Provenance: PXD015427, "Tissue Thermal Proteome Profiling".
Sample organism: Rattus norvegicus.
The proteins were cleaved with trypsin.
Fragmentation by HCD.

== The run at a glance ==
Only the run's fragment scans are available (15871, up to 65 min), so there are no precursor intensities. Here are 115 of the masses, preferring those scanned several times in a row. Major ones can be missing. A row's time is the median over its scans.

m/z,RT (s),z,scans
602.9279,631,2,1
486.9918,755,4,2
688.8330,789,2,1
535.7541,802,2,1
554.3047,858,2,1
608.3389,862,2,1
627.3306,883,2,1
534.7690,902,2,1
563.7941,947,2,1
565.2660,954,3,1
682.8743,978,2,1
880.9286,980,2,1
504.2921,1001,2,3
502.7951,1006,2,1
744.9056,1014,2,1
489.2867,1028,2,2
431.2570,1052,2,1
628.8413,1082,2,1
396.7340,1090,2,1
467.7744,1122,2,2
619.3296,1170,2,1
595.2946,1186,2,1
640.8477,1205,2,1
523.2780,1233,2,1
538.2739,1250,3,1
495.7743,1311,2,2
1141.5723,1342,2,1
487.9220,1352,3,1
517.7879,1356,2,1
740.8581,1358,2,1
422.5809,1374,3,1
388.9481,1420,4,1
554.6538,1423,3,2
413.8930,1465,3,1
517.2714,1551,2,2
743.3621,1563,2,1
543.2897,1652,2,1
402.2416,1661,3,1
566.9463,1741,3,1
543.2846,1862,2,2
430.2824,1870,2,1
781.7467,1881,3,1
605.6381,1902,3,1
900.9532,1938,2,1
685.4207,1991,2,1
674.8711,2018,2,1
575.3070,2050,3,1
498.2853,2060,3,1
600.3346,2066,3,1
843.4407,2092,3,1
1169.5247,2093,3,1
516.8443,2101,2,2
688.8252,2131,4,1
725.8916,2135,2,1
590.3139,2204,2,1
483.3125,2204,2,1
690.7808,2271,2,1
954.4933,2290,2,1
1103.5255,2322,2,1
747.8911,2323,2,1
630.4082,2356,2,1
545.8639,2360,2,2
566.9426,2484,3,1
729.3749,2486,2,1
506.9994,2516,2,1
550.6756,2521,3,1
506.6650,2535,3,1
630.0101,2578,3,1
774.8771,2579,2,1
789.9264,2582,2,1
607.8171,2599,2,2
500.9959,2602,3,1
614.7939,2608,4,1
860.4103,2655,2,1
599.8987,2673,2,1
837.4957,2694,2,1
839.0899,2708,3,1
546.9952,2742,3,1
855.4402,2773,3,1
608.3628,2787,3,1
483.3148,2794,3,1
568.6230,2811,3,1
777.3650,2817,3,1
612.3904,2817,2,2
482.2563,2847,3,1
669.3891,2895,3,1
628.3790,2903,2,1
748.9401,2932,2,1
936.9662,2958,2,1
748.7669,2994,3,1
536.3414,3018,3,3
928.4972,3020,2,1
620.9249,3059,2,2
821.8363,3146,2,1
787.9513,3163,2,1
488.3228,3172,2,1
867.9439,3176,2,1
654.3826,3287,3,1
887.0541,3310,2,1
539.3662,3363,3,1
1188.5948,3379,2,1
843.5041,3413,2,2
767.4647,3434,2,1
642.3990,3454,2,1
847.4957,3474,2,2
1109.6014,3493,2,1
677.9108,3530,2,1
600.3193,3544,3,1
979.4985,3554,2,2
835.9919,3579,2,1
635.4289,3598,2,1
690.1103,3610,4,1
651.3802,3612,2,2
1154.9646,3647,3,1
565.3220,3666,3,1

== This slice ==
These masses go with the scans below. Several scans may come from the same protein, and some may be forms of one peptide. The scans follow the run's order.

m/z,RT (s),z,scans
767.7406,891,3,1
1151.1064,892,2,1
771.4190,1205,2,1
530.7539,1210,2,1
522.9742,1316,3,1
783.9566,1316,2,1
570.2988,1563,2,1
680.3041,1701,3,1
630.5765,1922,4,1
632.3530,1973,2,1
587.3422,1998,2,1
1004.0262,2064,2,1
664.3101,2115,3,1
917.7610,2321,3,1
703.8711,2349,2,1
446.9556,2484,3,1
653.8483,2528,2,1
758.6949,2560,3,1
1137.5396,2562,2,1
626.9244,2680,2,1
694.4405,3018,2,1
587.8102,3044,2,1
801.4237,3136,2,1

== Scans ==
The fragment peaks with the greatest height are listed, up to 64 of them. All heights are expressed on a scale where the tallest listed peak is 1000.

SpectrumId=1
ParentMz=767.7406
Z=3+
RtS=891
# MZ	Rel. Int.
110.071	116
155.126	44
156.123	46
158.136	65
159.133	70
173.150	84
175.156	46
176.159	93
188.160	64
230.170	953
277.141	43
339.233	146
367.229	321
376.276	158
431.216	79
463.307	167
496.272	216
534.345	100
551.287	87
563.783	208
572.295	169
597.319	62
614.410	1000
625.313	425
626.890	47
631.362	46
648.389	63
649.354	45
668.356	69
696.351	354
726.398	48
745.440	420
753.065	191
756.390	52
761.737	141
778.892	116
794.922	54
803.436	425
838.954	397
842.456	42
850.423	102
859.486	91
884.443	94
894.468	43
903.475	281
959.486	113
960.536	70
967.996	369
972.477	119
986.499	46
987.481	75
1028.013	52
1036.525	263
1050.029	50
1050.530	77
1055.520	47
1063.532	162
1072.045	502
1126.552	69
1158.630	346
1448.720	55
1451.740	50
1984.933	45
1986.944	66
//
Suggested sequence: [TMT6plex]-HEEAPGHRPTTNPNASK[TMT6plex]
Confidence: 99%
From: Cysteine and glycine-rich protein 1 (Csrp1, P47875)
Matched peaks: 110.07 [imm H] | 230.17 [cleaved tag] | 339.23 [a1] | 367.23 [b1] | 376.28 [y1] | 463.31 [y2] | 496.27 [b2] | 534.35 [y3] | 563.78 [b8-NH3++] | 572.30 [b8++] | 597.32 [a3] | 625.31 [b3] | 631.36 [y4-NH3] | 648.39 [y4] | 649.35 [y10-NH3++] | 668.36 [a4] | 696.35 [b4] | 726.40 [y11++] | 745.44 [y5] | 761.74 [precursor-H2O+++] | 778.89 [b12++] | 794.92 [y13-NH3++] | 803.44 [y13++] | 838.95 [y14++] | 842.46 [y6-NH3] | 850.42 [b6] | 859.49 [y6] | 884.44 [b14++] | 894.47 [y15-H2O++] | 903.48 [y15++] | 959.49 [y16-NH3++] | 960.54 [y7] | 968.00 [y16++] | 987.48 [b7] | 1126.55 [b8-NH3] | 1158.63 [y9]

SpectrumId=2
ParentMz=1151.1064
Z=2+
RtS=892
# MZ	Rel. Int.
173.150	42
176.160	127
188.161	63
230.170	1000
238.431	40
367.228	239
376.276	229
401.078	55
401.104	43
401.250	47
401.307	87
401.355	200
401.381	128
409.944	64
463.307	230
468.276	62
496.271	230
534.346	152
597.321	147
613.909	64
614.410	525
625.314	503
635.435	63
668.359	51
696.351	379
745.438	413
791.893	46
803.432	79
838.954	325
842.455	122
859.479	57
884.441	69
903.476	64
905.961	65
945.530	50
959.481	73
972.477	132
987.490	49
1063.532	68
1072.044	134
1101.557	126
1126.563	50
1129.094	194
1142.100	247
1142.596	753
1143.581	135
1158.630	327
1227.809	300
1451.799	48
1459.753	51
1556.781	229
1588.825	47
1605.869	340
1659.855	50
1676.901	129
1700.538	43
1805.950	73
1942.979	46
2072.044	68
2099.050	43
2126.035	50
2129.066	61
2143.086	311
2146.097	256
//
The same neutral mass as scan 1, in a different charge state and at about the same time. Recurring here: scan 1's y2, y3, y5, y6, y9, y13++, y14++ and y15++.
Suggested sequence: [TMT6plex]-HEEAPGHRPTTNPNASK[TMT6plex]
Confidence: 99%
From: Cysteine and glycine-rich protein 1 (Csrp1, P47875)
Matched peaks: 230.17 [cleaved tag] | 367.23 [b1] | 376.28 [y1] | 463.31 [y2] | 468.28 [a2] | 496.27 [b2] | 534.35 [y3] | 597.32 [a3] | 625.31 [b3] | 668.36 [a4] | 696.35 [b4] | 745.44 [y5] | 803.43 [y13++] | 838.95 [y14++] | 842.46 [y6-NH3] | 859.48 [y6] | 884.44 [b14++] | 903.48 [y15++] | 959.48 [y16-NH3++] | 987.49 [b7] | 1126.56 [b8-NH3] | 1142.10 [precursor-H2O++] | 1142.60 [precursor-NH3++] | 1143.58 [b8] | 1158.63 [y9] | 1451.80 [y11] | 1556.78 [b12] | 1588.83 [y13-NH3] | 1605.87 [y13] | 1659.86 [y14-NH3] | 1676.90 [y14] | 1805.95 [y15]

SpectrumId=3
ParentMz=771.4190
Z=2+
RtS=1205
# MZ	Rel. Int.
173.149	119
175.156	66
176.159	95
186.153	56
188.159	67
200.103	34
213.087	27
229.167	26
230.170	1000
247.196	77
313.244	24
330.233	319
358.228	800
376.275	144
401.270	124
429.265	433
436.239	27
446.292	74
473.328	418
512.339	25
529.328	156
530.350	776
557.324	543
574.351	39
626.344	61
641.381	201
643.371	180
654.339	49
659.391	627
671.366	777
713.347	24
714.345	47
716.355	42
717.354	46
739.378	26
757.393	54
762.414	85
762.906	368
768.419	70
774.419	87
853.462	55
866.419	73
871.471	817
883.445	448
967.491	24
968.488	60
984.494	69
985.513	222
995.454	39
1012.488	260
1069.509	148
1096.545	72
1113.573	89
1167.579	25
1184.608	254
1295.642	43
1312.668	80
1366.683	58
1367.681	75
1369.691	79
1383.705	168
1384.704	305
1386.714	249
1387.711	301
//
Suggested sequence: [TMT6plex]-QAQNPDEGPK[TMT6plex]
Confidence: 99%
From: Adaptin ear-binding coat-associated protein 2 (Necap2, Q6P756)
Matched peaks: 200.10 [int. AQ] | 213.09 [int. PD] | 230.17 [cleaved tag] | 330.23 [a1] | 358.23 [b1] | 376.28 [y1] | 401.27 [a2] | 429.27 [b2] | 436.24 [y6++] | 473.33 [y2] | 512.34 [y3-H2O] | 529.33 [a3] | 530.35 [y3] | 557.32 [b3] | 641.38 [y4-H2O] | 643.37 [a4] | 654.34 [b4-NH3] | 659.39 [y4] | 671.37 [b4] | 757.39 [y5-NH3] | 762.41 [precursor-H2O++] | 762.91 [precursor-NH3++] | 768.42 [b5] | 774.42 [y5] | 853.46 [y6-H2O] | 866.42 [b6-NH3] | 871.47 [y6] | 883.45 [b6] | 968.49 [y7-NH3] | 984.49 [a7] | 985.51 [y7] | 995.45 [b7-NH3] | 1012.49 [b7] | 1069.51 [b8] | 1096.55 [y8-NH3] | 1113.57 [y8] | 1167.58 [y9-NH3] | 1184.61 [y9]

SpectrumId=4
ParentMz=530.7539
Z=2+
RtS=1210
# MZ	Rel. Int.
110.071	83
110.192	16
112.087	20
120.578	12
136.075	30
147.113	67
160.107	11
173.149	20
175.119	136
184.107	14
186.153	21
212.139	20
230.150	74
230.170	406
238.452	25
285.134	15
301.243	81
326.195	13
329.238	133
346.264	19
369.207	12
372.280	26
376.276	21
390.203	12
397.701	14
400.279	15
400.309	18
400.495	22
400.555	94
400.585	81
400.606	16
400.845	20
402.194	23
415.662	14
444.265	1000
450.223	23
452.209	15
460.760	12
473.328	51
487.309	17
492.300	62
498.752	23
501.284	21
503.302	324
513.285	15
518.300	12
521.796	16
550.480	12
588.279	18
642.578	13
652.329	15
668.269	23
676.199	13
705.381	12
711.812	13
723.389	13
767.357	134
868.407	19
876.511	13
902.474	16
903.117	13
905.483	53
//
Suggested sequence: not identified

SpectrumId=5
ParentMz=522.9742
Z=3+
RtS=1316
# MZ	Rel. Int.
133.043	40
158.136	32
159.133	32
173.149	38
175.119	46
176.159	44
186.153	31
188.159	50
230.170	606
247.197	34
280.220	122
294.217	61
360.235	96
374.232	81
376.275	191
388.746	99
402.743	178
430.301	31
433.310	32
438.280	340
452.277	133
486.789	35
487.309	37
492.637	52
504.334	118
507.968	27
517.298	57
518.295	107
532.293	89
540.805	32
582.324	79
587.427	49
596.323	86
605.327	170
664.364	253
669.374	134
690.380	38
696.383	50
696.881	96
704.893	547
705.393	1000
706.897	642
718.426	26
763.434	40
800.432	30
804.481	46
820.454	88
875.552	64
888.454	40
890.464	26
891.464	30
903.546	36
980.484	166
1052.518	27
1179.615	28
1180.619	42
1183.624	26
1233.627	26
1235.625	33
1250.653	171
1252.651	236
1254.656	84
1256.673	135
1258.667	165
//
Suggested sequence: [TMT6plex]-K[TMT6plex]C[Carbamidomethyl]GVC[Carbamidomethyl]QK[TMT6plex]
Confidence: 99%
From: Cysteine and glycine-rich protein 1 (Csrp1, P47875)
Matched peaks: 133.04 [imm C(cam)] | 230.17 [cleaved tag] | 294.22 [b1++] | 374.23 [b2++] | 376.28 [y1] | 402.74 [b3++] | 452.28 [b4++] | 487.31 [y2-NH3] | 504.33 [y2] | 517.30 [precursor-NH3+++] | 532.29 [b5++] | 587.43 [b1] | 596.32 [b6++] | 664.36 [y3] | 763.43 [y4] | 804.48 [b3] | 820.45 [y5] | 875.55 [a4] | 903.55 [b4] | 980.48 [y6]

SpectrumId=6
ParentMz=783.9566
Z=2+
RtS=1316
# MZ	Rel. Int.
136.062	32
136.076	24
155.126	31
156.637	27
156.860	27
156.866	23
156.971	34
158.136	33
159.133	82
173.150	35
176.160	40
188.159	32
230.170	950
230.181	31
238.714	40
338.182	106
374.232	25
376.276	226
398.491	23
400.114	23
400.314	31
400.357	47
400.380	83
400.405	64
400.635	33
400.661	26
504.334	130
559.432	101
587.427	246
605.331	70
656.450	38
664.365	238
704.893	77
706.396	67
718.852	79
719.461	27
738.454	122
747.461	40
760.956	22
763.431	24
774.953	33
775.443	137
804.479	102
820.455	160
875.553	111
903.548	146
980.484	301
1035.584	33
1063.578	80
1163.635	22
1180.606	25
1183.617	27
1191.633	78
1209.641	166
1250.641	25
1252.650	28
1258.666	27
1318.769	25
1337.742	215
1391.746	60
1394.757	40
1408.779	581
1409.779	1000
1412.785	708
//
Same neutral mass as scan 5, at another charge and at about the same time. Shared peaks include scan 5's b3, b4, y1, y2, y3, y4, y5 and y6.
Suggested sequence: [TMT6plex]-K[TMT6plex]C[Carbamidomethyl]GVC[Carbamidomethyl]QK[TMT6plex]
Confidence: 99%
From: Cysteine and glycine-rich protein 1 (Csrp1, P47875)
Matched peaks: 230.17 [cleaved tag] | 376.28 [y1] | 504.33 [y2] | 559.43 [a1] | 587.43 [b1] | 664.37 [y3] | 719.46 [a2] | 747.46 [b2] | 763.43 [y4] | 774.95 [precursor-H2O++] | 775.44 [precursor-NH3++] | 804.48 [b3] | 820.46 [y5] | 875.55 [a4] | 903.55 [b4] | 980.48 [y6] | 1035.58 [a5] | 1063.58 [b5] | 1163.64 [a6] | 1191.63 [b6]

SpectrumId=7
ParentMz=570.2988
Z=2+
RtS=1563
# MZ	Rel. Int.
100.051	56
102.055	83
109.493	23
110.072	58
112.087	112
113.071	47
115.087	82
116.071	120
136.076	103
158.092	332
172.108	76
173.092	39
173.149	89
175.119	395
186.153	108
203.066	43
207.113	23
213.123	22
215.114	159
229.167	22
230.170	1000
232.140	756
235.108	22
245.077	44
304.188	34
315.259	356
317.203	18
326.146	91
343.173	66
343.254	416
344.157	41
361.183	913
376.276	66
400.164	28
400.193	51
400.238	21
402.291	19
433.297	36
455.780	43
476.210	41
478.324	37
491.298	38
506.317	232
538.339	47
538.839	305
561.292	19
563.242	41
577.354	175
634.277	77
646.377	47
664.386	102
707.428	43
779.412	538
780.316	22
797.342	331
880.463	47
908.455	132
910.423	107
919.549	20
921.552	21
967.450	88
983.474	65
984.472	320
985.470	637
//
Suggested sequence: [TMT6plex]-IYASDEGR
Confidence: 99%
From: Inositol hexakisphosphate and diphosphoinositol-pentakisphosphate kinase (Ppip5k2, A0ABK0LQY2)
Matched peaks: 102.06 [imm E] | 112.09 [imm R-NH3] | 136.08 [imm Y] | 158.09 [y1-NH3] | 175.12 [y1] | 203.07 [int. SD] | 207.11 [int. YA-CO] | 215.11 [y2-NH3] | 230.17 [cleaved tag] | 232.14 [y2] | 235.11 [int. YA] | 245.08 [int. DE] | 315.26 [a1] | 343.17 [y3-H2O] | 343.25 [b1] | 344.16 [y3-NH3] | 361.18 [y3] | 476.21 [y4] | 478.32 [a2] | 506.32 [b2] | 561.29 [precursor-H2O++] | 563.24 [y5] | 577.35 [b3] | 634.28 [y6] | 646.38 [b4-H2O] | 664.39 [b4] | 779.41 [b5] | 780.32 [y7-NH3] | 797.34 [y7] | 880.46 [a6] | 908.46 [b6]

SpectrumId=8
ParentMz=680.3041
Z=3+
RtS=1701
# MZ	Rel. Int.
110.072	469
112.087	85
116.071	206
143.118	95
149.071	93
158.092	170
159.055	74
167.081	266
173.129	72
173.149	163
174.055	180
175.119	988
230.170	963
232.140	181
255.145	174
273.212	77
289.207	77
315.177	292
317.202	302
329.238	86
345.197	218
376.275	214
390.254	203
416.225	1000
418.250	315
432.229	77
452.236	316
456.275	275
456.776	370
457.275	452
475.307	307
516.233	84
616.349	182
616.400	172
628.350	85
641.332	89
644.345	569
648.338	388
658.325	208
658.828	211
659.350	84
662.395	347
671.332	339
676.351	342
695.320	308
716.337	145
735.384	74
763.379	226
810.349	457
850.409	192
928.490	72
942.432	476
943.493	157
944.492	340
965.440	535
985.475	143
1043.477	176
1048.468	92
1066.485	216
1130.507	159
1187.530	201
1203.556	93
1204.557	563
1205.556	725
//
Suggested sequence: [TMT6plex]-VEW[Dioxidation]SSDTVDNEHM[Oxidation]GR
Confidence: 75%
Also possible: [TMT6plex]-VEW[Dioxidation]SSDTVDNEH[Oxidation]MGR (prob. 10%)
These differ only in where the modification sits.
From: E3 ubiquitin-protein ligase PPP1R11 (Ppp1r11, Q6MFY6)
Matched peaks under the best match: 110.07 [imm H] | 112.09 [imm R-NH3] | 158.09 [y1-NH3] | 175.12 [y1] | 230.17 [cleaved tag] | 232.14 [y2] | 315.18 [y3-CH4SO] | 329.24 [b1] | 452.24 [y4-CH4SO] | 516.23 [y4] | 676.35 [b3] | 695.32 [y6-CH4SO] | 735.38 [a4] | 763.38 [b4] | 810.35 [y7-CH4SO] | 850.41 [b5] | 965.44 [b6] | 1048.47 [b7-H2O] | 1066.49 [b7]

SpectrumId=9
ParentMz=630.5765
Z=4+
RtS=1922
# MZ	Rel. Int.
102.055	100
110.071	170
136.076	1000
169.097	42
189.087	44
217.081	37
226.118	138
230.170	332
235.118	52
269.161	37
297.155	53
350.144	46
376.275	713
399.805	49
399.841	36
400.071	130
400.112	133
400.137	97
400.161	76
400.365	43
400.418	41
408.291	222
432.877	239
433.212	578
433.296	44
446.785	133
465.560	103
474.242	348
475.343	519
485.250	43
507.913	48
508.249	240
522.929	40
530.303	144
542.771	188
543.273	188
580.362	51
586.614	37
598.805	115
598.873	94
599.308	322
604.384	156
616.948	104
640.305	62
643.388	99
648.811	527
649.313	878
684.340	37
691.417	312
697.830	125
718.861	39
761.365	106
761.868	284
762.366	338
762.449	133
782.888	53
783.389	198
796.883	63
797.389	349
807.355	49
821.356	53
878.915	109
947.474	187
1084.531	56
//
Suggested sequence: [TMT6plex]-GPYREDHPDPAGAYASEVK[TMT6plex] at M+2
Confidence: 99%
From: 5-phosphohydroxy-L-lysine phospho-lyase (Phykpl, A0A8J8XD81)
Matched peaks: 102.06 [imm E] | 110.07 [imm H] | 136.08 [imm Y] | 169.10 [int. PA] | 189.09 [int. SE-CO] | 217.08 [int. SE] | 226.12 [int. PAG] | 230.17 [cleaved tag] | 235.12 [int. HP] | 297.16 [int. PAGA] | 350.14 [int. DHP] | 376.28 [y1] | 432.88 [b9+++] | 433.21 [b9+++ iso1] | 474.24 [b6++] | 475.34 [y2] | 507.91 [b12+++] | 508.25 [b12+++ iso1] | 542.77 [b7++] | 543.27 [b7++ iso1] | 604.38 [y3] | 648.81 [b9++] | 649.31 [b9++ iso1] | 691.42 [y4] | 761.37 [b12++] | 761.87 [b12++ iso1] | 762.37 [b12++ iso2] | 762.45 [y5] | 796.88 [b13++] | 797.39 [b13++ iso1] | 947.47 [b6] | 1084.53 [b7]

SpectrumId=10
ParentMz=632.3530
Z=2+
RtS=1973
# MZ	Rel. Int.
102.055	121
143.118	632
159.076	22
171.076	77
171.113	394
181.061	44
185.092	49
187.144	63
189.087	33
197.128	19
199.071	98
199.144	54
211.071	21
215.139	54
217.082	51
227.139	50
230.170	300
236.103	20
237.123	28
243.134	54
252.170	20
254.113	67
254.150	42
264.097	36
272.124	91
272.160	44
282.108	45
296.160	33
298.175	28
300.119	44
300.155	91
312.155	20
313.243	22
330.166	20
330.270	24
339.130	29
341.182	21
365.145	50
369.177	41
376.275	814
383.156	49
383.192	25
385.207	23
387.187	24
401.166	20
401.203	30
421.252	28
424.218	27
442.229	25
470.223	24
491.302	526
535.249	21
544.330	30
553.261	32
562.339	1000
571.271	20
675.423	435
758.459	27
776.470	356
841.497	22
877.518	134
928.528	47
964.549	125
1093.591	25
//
Suggested sequence: GLESTTLADK[TMT6plex]
Confidence: 99%
From: Cysteine and glycine-rich protein 1 (Csrp1, P47875)
Matched peaks: 102.06 [imm E] | 143.12 [a2] | 171.08 [int. ST-H2O] | 171.11 [b2] | 187.14 [int. TL-CO] | 189.09 [int. ST] | 197.13 [int. TL-H2O] | 199.07 [int. ES-H2O] | 215.14 [int. TL] | 217.08 [int. ES] | 230.17 [cleaved tag] | 243.13 [int. LE] | 272.16 [a3] | 300.16 [b3] | 312.16 [int. LES-H2O] | 330.17 [int. LES] | 369.18 [b4-H2O] | 376.28 [y1] | 387.19 [b4] | 401.20 [int. TLAD] | 470.22 [b5-H2O] | 491.30 [y2] | 544.33 [y3-H2O] | 562.34 [y3] | 571.27 [b6-H2O] | 675.42 [y4] | 758.46 [y5-H2O] | 776.47 [y5] | 877.52 [y6] | 964.55 [y7] | 1093.59 [y8]

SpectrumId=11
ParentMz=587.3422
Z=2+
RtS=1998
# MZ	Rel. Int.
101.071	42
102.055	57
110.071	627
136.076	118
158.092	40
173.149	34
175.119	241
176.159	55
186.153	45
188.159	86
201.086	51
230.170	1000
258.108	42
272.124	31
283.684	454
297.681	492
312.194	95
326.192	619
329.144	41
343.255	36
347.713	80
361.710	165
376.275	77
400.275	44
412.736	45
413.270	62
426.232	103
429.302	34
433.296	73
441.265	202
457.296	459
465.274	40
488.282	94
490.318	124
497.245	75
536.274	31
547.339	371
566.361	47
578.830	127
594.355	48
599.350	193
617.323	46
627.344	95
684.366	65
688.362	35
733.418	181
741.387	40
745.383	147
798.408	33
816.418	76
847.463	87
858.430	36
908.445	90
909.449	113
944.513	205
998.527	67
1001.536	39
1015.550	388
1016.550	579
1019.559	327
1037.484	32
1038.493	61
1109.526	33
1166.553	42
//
Suggested sequence: [TMT6plex]-PNWGGGK[TMT6plex]
Confidence: 99%
From: Cysteine and glycine-rich protein 1 (Csrp1, P47875)
Matched peaks: 230.17 [cleaved tag] | 376.28 [y1] | 413.27 [a2] | 433.30 [y2] | 441.27 [b2] | 490.32 [y3] | 547.34 [y4] | 578.83 [precursor-NH3++] | 599.35 [a3] | 627.34 [b3] | 684.37 [b4] | 733.42 [y5] | 741.39 [b5] | 798.41 [b6] | 847.46 [y6]
Further peaks fit a co-eluting peptide: [TMT6plex]-VGGHAAEYGAEALER (3+), giving 175.12 [y1] | 488.28 [y4] | 617.32 [y5] | 688.36 [y6] | 745.38 [y7] | 908.45 [y8] | 1037.48 [y9]

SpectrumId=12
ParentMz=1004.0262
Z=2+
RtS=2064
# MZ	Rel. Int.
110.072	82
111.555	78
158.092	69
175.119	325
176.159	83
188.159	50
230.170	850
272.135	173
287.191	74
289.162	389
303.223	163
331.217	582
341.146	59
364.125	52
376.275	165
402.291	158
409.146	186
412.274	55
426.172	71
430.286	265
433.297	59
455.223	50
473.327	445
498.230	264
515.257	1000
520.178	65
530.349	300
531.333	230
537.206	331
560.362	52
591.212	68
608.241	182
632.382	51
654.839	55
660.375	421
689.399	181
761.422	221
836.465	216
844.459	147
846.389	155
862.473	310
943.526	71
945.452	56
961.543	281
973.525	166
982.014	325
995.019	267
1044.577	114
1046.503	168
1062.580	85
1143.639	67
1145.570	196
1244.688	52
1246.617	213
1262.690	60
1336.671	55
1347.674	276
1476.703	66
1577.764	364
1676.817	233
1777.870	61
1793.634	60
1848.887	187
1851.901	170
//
Suggested sequence: [TMT6plex]-TVTETTVTVTTEPENR
Confidence: 99%
From: E3 ubiquitin-protein ligase PPP1R11 (Ppp1r11, Q6MFY6)
Matched peaks: 158.09 [y1-NH3] | 175.12 [y1] | 230.17 [cleaved tag] | 272.14 [y2-NH3] | 289.16 [y2] | 303.22 [a1] | 331.22 [b1] | 341.15 [int. PEN] | 402.29 [a2] | 412.27 [b2-H2O] | 430.29 [b2] | 498.23 [y4-NH3] | 515.26 [y4] | 531.33 [b3] | 632.38 [a4] | 660.38 [b4] | 761.42 [b5] | 844.46 [b6-H2O] | 846.39 [y7] | 862.47 [b6] | 943.53 [b7-H2O] | 945.45 [y8] | 961.54 [b7] | 995.02 [precursor-H2O++] | 1044.58 [b8-H2O] | 1046.50 [y9] | 1062.58 [b8] | 1143.64 [b9-H2O] | 1145.57 [y10] | 1244.69 [b10-H2O] | 1246.62 [y11] | 1262.69 [b10] | 1347.67 [y12] | 1476.70 [y13] | 1577.76 [y14] | 1676.82 [y15]

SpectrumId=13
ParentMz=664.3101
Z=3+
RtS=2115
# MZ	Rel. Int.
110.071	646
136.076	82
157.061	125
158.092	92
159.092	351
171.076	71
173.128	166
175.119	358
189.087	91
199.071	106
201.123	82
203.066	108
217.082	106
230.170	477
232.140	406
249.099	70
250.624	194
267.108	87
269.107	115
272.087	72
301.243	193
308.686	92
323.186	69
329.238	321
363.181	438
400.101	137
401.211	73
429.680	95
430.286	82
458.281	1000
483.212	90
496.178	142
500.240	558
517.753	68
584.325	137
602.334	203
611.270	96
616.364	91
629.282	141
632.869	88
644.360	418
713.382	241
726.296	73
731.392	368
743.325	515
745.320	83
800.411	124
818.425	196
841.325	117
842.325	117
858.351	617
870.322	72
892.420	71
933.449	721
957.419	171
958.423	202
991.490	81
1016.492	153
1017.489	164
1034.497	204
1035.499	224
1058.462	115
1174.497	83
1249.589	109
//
Suggested sequence: [TMT6plex]-VEWSSDTVDNEHMGR
Confidence: 99%
From: E3 ubiquitin-protein ligase PPP1R11 (Ppp1r11, Q6MFY6)
Matched peaks: 110.07 [imm H] | 158.09 [y1-NH3] | 159.09 [imm W] | 173.13 [int. TV-CO] | 175.12 [y1] | 189.09 [int. DT-CO] | 199.07 [int. DT-H2O] | 201.12 [int. TV] | 203.07 [int. SD] | 217.08 [int. DT] | 230.17 [cleaved tag] | 232.14 [y2] | 249.10 [int. EH-H2O] | 250.62 [y4++] | 267.11 [int. EH] | 269.11 [int. HM] | 301.24 [a1] | 329.24 [b1] | 363.18 [y3] | 429.68 [y7++] | 430.29 [a2] | 458.28 [b2] | 483.21 [y4-NH3] | 496.18 [int. DNEH] | 500.24 [y4] | 611.27 [y5-H2O] | 616.36 [a3] | 629.28 [y5] | 644.36 [b3] | 713.38 [b4-H2O] | 726.30 [y6-NH3] | 731.39 [b4] | 743.33 [y6] | 800.41 [b5-H2O] | 818.43 [b5] | 841.33 [y7-NH3] | 842.33 [y7-NH3 iso1] | 858.35 [y7] | 933.45 [b6] | 957.42 [y8] | 958.42 [y8 iso1] | 1016.49 [b7-H2O] | 1017.49 [b7-H2O iso1] | 1034.50 [b7] | 1035.50 [b7 iso1] | 1058.46 [y9]

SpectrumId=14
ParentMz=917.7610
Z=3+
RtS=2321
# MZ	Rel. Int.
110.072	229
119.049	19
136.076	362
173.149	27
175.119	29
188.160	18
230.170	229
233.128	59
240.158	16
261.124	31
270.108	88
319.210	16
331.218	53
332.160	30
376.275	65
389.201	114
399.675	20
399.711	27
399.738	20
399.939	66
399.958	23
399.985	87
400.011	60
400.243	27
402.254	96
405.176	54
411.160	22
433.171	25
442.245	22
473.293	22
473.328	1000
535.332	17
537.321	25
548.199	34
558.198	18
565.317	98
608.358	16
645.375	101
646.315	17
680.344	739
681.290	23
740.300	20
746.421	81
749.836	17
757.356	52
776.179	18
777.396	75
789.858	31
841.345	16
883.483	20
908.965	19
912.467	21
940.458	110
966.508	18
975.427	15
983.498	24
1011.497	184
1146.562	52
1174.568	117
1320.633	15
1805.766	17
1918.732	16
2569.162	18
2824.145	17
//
Suggested sequence: [TMT6plex]-TAYDPYAYP[Oxidation]GDYDMHTGDPK[TMT6plex]
Confidence: 55%
Also possible: [TMT6plex]-TAYDPYAYPGDYDM[Oxidation]HTGDPK[TMT6plex] (prob. 40%)
These differ only in where the modification sits.
From: Eukaryotic translation initiation factor 3 subunit L (Eif3l, A0A8I5ZLD0)
Matched peaks under the best match: 110.07 [imm H] | 136.08 [imm Y] | 230.17 [cleaved tag] | 233.13 [int. PY-CO] | 261.12 [int. PY] | 270.11 [int. GDP] | 331.22 [b1] | 332.16 [int. PYA] | 376.28 [y1] | 402.25 [b2] | 405.18 [int. AYP[Oxidation]G] | 411.16 [int. HTGD] | 442.25 [y6++] | 473.33 [y2] | 537.32 [a3] | 565.32 [b3] | 645.38 [y4] | 680.34 [b4] | 746.42 [y5] | 777.40 [b5] | 883.48 [y6] | 912.47 [a6] | 940.46 [b6] | 983.50 [a7] | 1011.50 [b7] | 1146.56 [a8] | 1174.57 [b8]

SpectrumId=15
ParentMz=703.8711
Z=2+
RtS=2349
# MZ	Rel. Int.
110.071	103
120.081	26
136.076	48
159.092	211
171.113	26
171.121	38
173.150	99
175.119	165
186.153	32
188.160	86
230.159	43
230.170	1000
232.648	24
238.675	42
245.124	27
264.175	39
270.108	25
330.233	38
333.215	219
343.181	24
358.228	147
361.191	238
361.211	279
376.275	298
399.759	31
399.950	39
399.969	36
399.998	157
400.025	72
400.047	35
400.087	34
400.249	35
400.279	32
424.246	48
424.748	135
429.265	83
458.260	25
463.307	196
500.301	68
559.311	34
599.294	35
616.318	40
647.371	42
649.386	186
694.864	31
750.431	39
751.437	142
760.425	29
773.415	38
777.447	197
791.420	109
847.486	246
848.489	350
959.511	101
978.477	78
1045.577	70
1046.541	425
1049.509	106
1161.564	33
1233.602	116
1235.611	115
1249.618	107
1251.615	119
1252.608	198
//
Suggested sequence: [TMT6plex]-QAAFGSPAWSR
Confidence: 99%
From: Bridge-like lipid transfer protein family member 3A (Bltp3a, A0A8I5ZTR4)
Matched peaks: 120.08 [imm F] | 159.09 [imm W] | 175.12 [y1] | 230.17 [cleaved tag] | 245.12 [y2-NH3] | 330.23 [a1] | 358.23 [b1] | 429.27 [b2] | 500.30 [b3] | 599.29 [y5-NH3] | 616.32 [y5] | 647.37 [b4] | 694.86 [precursor-H2O++] | 773.42 [b6-H2O] | 791.42 [b6] | 959.51 [b8] | 978.48 [y9] | 1049.51 [y10]

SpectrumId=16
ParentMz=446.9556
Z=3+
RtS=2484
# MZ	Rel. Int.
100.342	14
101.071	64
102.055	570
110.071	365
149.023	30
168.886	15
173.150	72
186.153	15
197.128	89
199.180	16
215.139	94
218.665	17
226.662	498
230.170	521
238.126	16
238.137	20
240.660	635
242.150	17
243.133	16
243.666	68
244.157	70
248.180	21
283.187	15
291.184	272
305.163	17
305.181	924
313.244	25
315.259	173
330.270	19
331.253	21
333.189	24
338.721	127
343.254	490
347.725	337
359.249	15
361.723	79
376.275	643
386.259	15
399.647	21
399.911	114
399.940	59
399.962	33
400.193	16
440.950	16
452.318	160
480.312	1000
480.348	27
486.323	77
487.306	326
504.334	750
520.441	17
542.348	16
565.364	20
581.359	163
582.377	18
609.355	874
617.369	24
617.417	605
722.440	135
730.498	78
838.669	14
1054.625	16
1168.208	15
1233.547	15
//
Suggested sequence: [TMT6plex]-LHEILQK[TMT6plex]
Confidence: 99%
From: Inositol hexakisphosphate and diphosphoinositol-pentakisphosphate kinase (Ppip5k2, A0ABK0LQY2)
Matched peaks: 101.07 [imm Q] | 102.06 [imm E] | 110.07 [imm H] | 215.14 [int. EI-CO] | 230.17 [cleaved tag] | 240.66 [b2++] | 242.15 [int. LQ] | 243.13 [int. EI] | 244.16 [y2-NH3++] | 305.18 [b3++] | 315.26 [a1] | 343.25 [b1] | 359.25 [y1-NH3] | 361.72 [b4++] | 376.28 [y1] | 440.95 [precursor-H2O+++] | 452.32 [a2] | 480.31 [b2] | 486.32 [y2-H2O] | 487.31 [y2-NH3] | 504.33 [y2] | 581.36 [a3] | 609.36 [b3] | 617.42 [y3] | 722.44 [b4] | 730.50 [y4]

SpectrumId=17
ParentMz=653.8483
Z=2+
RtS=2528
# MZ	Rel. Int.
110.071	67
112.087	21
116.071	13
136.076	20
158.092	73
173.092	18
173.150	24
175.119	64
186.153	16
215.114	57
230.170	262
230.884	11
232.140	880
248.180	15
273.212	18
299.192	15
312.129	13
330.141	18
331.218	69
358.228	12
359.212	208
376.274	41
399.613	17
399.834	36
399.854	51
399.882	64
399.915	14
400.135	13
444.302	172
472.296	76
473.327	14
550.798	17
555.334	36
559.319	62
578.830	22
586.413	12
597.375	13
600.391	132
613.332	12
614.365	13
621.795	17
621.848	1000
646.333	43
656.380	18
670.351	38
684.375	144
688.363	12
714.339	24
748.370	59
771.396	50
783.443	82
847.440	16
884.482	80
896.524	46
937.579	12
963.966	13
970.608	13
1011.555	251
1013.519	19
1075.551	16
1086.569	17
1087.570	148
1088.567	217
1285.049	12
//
Suggested sequence: [TMT6plex]-EIM[Oxidation]EVLDGR
Confidence: 99%
From: Coiled-coil and C2 domain-containing protein 1B (Cc2d1b, Q5FVK6)
Matched peaks: 112.09 [imm R-NH3] | 158.09 [y1-NH3] | 175.12 [y1] | 215.11 [y2-NH3] | 230.17 [cleaved tag] | 232.14 [y2] | 330.14 [y3-NH3] | 331.22 [a1] | 359.21 [b1] | 444.30 [a2] | 472.30 [b2] | 555.33 [b3-CH4SO] | 559.32 [y5] | 621.85 [precursor-CH4SO++] | 670.35 [y6-H2O] | 684.38 [b4-CH4SO] | 688.36 [y6] | 748.37 [b4] | 771.40 [y7-CH4SO] | 783.44 [b5-CH4SO] | 847.44 [b5] | 884.48 [y8-CH4SO] | 896.52 [b6-CH4SO] | 1011.56 [b7-CH4SO] | 1075.55 [b7]

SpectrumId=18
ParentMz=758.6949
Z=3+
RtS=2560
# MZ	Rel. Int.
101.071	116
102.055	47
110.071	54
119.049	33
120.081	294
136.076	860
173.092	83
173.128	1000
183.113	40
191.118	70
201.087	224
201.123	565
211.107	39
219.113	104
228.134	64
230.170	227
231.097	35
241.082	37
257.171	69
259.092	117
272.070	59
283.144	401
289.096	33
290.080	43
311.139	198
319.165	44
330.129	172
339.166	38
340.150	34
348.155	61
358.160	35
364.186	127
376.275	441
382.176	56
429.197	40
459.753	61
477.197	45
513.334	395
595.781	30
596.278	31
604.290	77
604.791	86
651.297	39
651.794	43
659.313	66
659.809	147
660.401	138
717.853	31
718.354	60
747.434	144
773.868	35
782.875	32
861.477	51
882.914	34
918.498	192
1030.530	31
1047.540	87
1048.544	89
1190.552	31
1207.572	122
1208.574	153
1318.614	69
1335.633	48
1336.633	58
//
Suggested sequence: TVYFAEEVQC[Carbamidomethyl]EGNSFHK[TMT6plex]
Confidence: 99%
From: Cysteine and glycine-rich protein 1 (Csrp1, P47875)
Matched peaks: 101.07 [imm Q] | 102.06 [imm E] | 110.07 [imm H] | 120.08 [imm F] | 136.08 [imm Y] | 173.09 [int. AE-CO] | 173.13 [a2] | 183.11 [b2-H2O] | 191.12 [int. FA-CO] | 201.09 [int. AE] | 201.12 [b2] | 219.11 [int. FA] | 228.13 [int. VQ] | 230.17 [cleaved tag] | 231.10 [int. EE-CO] | 241.08 [int. EE-H2O] | 257.17 [y2++] | 259.09 [int. EE] | 272.07 [int. C[Carbamidomethyl]E-H2O] | 283.14 [int. YF-CO] | 289.10 [int. QC[Carbamidomethyl]] | 290.08 [int. C[Carbamidomethyl]E] | 311.14 [int. YF] | 330.13 [int. AEE] | 340.15 [int. EEV-H2O] | 348.16 [int. FAE] | 358.16 [int. EEV] | 364.19 [b3] | 376.28 [y1] | 382.18 [int. YFA] | 429.20 [int. AEEV] | 459.75 [y6++] | 477.20 [int. FAEE] | 513.33 [y2] | 595.78 [y8-NH3++] | 596.28 [y8-NH3++ iso1] | 604.29 [y8++] | 604.79 [y8++ iso1] | 659.31 [y9-H2O++] | 659.81 [y9-NH3++] | 660.40 [y3] | 717.85 [y10++] | 747.43 [y4] | 773.87 [y11-NH3++] | 861.48 [y5] | 918.50 [y6] | 1047.54 [y7] | 1048.54 [y7 iso1] | 1190.55 [y8-NH3] | 1207.57 [y8] | 1208.57 [y8 iso1] | 1318.61 [y9-NH3] | 1335.63 [y9] | 1336.63 [y9 iso1]

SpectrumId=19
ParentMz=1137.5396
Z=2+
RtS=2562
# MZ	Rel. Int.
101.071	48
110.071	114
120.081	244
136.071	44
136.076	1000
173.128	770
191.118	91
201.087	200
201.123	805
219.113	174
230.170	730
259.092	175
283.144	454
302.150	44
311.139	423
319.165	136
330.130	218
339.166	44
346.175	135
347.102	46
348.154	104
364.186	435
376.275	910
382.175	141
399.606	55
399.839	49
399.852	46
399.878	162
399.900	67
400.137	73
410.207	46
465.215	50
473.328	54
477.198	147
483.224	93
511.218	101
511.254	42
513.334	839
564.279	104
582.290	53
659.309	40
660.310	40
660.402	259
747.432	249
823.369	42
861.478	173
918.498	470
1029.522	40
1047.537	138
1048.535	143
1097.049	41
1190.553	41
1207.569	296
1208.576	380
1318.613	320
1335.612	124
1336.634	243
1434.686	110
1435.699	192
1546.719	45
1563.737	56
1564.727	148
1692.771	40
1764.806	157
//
The same neutral mass as scan 18, in a different charge state and at about the same time. The peaks in common include that scan's y1, y2, y3, y4, y5, y6, y7 and y8.
Suggested sequence: TVYFAEEVQC[Carbamidomethyl]EGNSFHK[TMT6plex]
Confidence: 99%
From: Cysteine and glycine-rich protein 1 (Csrp1, P47875)
Matched peaks: 101.07 [imm Q] | 110.07 [imm H] | 120.08 [imm F] | 136.08 [imm Y] | 173.13 [a2] | 191.12 [int. FA-CO] | 201.09 [int. AE] | 201.12 [b2] | 219.11 [int. FA] | 230.17 [cleaved tag] | 259.09 [int. EE] | 283.14 [int. YF-CO] | 311.14 [int. YF] | 330.13 [int. AEE] | 346.18 [b3-H2O] | 347.10 [int. C[Carbamidomethyl]EG] | 348.15 [int. FAE] | 364.19 [b3] | 376.28 [y1] | 382.18 [int. YFA] | 410.21 [int. VYF] | 477.20 [int. FAEE] | 511.22 [int. YFAE] | 511.25 [b4] | 513.33 [y2] | 564.28 [b5-H2O] | 582.29 [b5] | 659.31 [y9-H2O++] | 660.40 [y3] | 747.43 [y4] | 861.48 [y5] | 918.50 [y6] | 1029.52 [y7-H2O] | 1047.54 [y7] | 1048.54 [y7 iso1] | 1190.55 [y8-NH3] | 1207.57 [y8] | 1208.58 [y8 iso1] | 1318.61 [y9-NH3] | 1434.69 [y10] | 1435.70 [y10 iso1] | 1546.72 [y11-NH3] | 1563.74 [y11] | 1692.77 [y12]

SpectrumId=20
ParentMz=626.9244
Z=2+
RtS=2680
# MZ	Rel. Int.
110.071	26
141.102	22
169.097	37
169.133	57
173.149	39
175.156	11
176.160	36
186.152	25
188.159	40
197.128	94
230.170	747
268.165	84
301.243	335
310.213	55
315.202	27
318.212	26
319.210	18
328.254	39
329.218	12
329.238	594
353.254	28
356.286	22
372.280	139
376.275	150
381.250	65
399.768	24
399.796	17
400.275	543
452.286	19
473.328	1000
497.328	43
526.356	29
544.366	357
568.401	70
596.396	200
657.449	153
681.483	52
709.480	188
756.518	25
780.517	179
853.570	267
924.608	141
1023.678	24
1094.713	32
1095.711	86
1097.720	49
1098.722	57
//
Suggested sequence: [TMT6plex]-VAPVIAPK[TMT6plex]
Confidence: 99%
From: Spen family transcriptional repressor (Spen, A0ABK0LDP2)
Matched peaks: 141.10 [int. AP-CO] | 169.10 [int. AP] | 169.13 [int. PV-CO] | 197.13 [int. PV] | 230.17 [cleaved tag] | 268.17 [int. APV] | 301.24 [a1] | 310.21 [int. PVI] | 329.24 [b1] | 372.28 [a2] | 376.28 [y1] | 381.25 [int. APVI] | 400.28 [b2] | 473.33 [y2] | 497.33 [b3] | 526.36 [y3-H2O] | 544.37 [y3] | 568.40 [a4] | 596.40 [b4] | 657.45 [y4] | 681.48 [a5] | 709.48 [b5] | 756.52 [y5] | 780.52 [b6] | 853.57 [y6] | 924.61 [y7]

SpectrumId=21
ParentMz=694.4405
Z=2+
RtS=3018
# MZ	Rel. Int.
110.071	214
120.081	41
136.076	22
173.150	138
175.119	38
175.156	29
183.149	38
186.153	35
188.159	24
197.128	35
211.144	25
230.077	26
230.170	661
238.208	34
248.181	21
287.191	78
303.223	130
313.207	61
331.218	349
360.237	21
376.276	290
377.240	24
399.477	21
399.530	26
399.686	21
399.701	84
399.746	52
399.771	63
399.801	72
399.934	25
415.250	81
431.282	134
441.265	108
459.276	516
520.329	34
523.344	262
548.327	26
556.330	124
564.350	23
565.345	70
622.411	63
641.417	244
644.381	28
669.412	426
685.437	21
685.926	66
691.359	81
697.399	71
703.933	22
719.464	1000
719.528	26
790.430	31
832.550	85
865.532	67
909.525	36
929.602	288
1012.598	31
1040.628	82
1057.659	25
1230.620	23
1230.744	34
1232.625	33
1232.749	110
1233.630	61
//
Suggested sequence: [TMT6plex]-TQPIPVFK[TMT6plex]
Confidence: 99%
From: Round spermatid basic protein 1 (Rsbn1, D4A1U7)
Matched peaks: 120.08 [imm F] | 183.15 [int. PI-CO] | 197.13 [int. PV] | 211.14 [int. PI] | 230.17 [cleaved tag] | 303.22 [a1] | 331.22 [b1] | 360.24 [y4++] | 376.28 [y1] | 431.28 [a2] | 441.27 [b2-H2O] | 459.28 [b2] | 523.34 [y2] | 556.33 [b3] | 622.41 [y3] | 641.42 [a4] | 669.41 [b4] | 685.44 [precursor-H2O++] | 685.93 [precursor-NH3++] | 719.46 [y4] | 832.55 [y5] | 865.53 [b6] | 929.60 [y6] | 1012.60 [b7] | 1040.63 [y7-NH3] | 1057.66 [y7]

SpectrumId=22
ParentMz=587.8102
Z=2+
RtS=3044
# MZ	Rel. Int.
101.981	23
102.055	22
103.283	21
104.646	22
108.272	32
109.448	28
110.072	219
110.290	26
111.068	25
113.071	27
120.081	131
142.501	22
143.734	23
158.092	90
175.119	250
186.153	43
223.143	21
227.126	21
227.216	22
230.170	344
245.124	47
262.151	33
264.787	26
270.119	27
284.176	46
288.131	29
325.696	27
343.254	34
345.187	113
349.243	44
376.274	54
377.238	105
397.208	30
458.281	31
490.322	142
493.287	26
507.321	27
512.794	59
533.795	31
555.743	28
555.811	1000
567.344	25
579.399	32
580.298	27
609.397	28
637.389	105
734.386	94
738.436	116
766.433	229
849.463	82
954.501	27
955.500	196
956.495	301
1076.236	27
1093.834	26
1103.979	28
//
Suggested sequence: [TMT6plex]-FLFEM[Oxidation]SR
Confidence: 98%
From: Disheveled-associated activator of morphogenesis 1 (Daam1, A0A8I6GM04)
Matched peaks: 102.06 [imm E] | 120.08 [imm F] | 158.09 [y1-NH3] | 175.12 [y1] | 230.17 [cleaved tag] | 245.12 [y2-NH3] | 262.15 [y2] | 345.19 [y3-CH4SO] | 349.24 [a1] | 377.24 [b1] | 490.32 [b2] | 555.81 [precursor-CH4SO++] | 609.40 [a3] | 637.39 [b3] | 734.39 [y6-CH4SO] | 738.44 [a4] | 766.43 [b4]

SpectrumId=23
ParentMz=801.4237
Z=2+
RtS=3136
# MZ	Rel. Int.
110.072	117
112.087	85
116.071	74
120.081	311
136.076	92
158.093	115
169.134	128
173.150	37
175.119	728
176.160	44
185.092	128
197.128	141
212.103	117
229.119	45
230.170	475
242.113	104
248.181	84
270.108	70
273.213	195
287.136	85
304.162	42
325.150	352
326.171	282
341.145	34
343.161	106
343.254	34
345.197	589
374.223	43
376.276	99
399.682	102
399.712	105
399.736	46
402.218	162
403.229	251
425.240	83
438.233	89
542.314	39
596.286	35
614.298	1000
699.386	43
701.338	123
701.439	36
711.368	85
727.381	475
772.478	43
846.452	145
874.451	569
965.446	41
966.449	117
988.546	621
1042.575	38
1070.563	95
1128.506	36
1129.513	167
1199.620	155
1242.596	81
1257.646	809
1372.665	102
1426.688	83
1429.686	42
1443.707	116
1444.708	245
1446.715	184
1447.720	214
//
Suggested sequence: [TMT6plex]-DGPDIFPVEVER
Confidence: 99%
From: Spen family transcriptional repressor (Spen, A0ABK0LDP2)
Matched peaks: 112.09 [imm R-NH3] | 120.08 [imm F] | 158.09 [y1-NH3] | 169.13 [int. PV-CO] | 175.12 [y1] | 197.13 [int. PV] | 229.12 [int. DI] | 230.17 [cleaved tag] | 270.11 [int. GPD] | 287.14 [y2-NH3] | 304.16 [y2] | 326.17 [int. PDI] | 345.20 [b1] | 374.22 [a2] | 402.22 [b2] | 403.23 [y3] | 425.24 [int. PVEV] | 438.23 [y7++] | 596.29 [b4-H2O] | 614.30 [b4] | 699.39 [a5] | 711.37 [y6-NH3] | 727.38 [b5] | 846.45 [a6] | 874.45 [b6] | 988.55 [y8] | 1042.58 [a8] | 1070.56 [b8] | 1199.62 [b9] | 1257.65 [y11]

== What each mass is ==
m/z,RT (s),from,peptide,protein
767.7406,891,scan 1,[TMT6plex]-HEEAPGHRPTTNPNASK[TMT6plex],Csrp1
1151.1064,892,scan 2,[TMT6plex]-HEEAPGHRPTTNPNASK[TMT6plex],Csrp1
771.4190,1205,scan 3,[TMT6plex]-QAQNPDEGPK[TMT6plex],Necap2
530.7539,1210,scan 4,unassigned,-
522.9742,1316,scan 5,[TMT6plex]-K[TMT6plex]C[Carbamidomethyl]GVC[Carbamidomethyl]QK[TMT6plex],Csrp1
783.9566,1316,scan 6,[TMT6plex]-K[TMT6plex]C[Carbamidomethyl]GVC[Carbamidomethyl]QK[TMT6plex],Csrp1
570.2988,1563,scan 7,[TMT6plex]-IYASDEGR,Ppip5k2
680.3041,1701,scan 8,[TMT6plex]-VEW[Dioxidation]SSDTVDNEHM[Oxidation]GR (site uncertain),Ppp1r11
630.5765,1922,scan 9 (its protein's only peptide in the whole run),[TMT6plex]-GPYREDHPDPAGAYASEVK[TMT6plex] at M+2,Phykpl (rests on one peptide)
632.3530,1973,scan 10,GLESTTLADK[TMT6plex],Csrp1
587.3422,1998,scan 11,[TMT6plex]-PNWGGGK[TMT6plex],Csrp1
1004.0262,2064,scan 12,[TMT6plex]-TVTETTVTVTTEPENR,Ppp1r11
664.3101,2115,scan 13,[TMT6plex]-VEWSSDTVDNEHMGR,Ppp1r11
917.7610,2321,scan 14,[TMT6plex]-TAYDPYAYP[Oxidation]GDYDMHTGDPK[TMT6plex] (site uncertain),Eif3l
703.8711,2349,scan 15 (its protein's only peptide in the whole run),[TMT6plex]-QAAFGSPAWSR,Bltp3a (rests on one peptide)
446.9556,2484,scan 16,[TMT6plex]-LHEILQK[TMT6plex],Ppip5k2
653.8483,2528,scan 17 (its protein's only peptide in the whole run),[TMT6plex]-EIM[Oxidation]EVLDGR,Cc2d1b (rests on one peptide)
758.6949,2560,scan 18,TVYFAEEVQC[Carbamidomethyl]EGNSFHK[TMT6plex],Csrp1
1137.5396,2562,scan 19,TVYFAEEVQC[Carbamidomethyl]EGNSFHK[TMT6plex],Csrp1
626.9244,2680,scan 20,[TMT6plex]-VAPVIAPK[TMT6plex],Spen
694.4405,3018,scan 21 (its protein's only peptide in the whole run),[TMT6plex]-TQPIPVFK[TMT6plex],Rsbn1 (rests on one peptide)
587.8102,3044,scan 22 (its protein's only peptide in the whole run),[TMT6plex]-FLFEM[Oxidation]SR,Daam1 (rests on one peptide)
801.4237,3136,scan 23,[TMT6plex]-DGPDIFPVEVER,Spen

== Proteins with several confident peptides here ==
- Scans 1, 2, 5, 6, 10, 11, 18 and 19: 5 peptides of Cysteine and glycine-rich protein 1 (Csrp1, P47875). These scans cover residues 2-32, 92-108 and 152-161 of its 193 residues.
- Scans 7 and 16: 2 peptides of Inositol hexakisphosphate and diphosphoinositol-pentakisphosphate kinase (Ppip5k2, A0ABK0LQY2). These scans cover residues 562-569 and 623-629 of its 1242 residues.
- Scans 8, 12 and 13: 2 peptides of E3 ubiquitin-protein ligase PPP1R11 (Ppp1r11, Q6MFY6). These scans cover residues 12-27 and 42-56 of its 127 residues.
- Scans 20 and 23: 2 peptides of Spen family transcriptional repressor (Spen, A0ABK0LDP2). These scans cover residues 2041-2052 and 2595-2602 of its 3631 residues.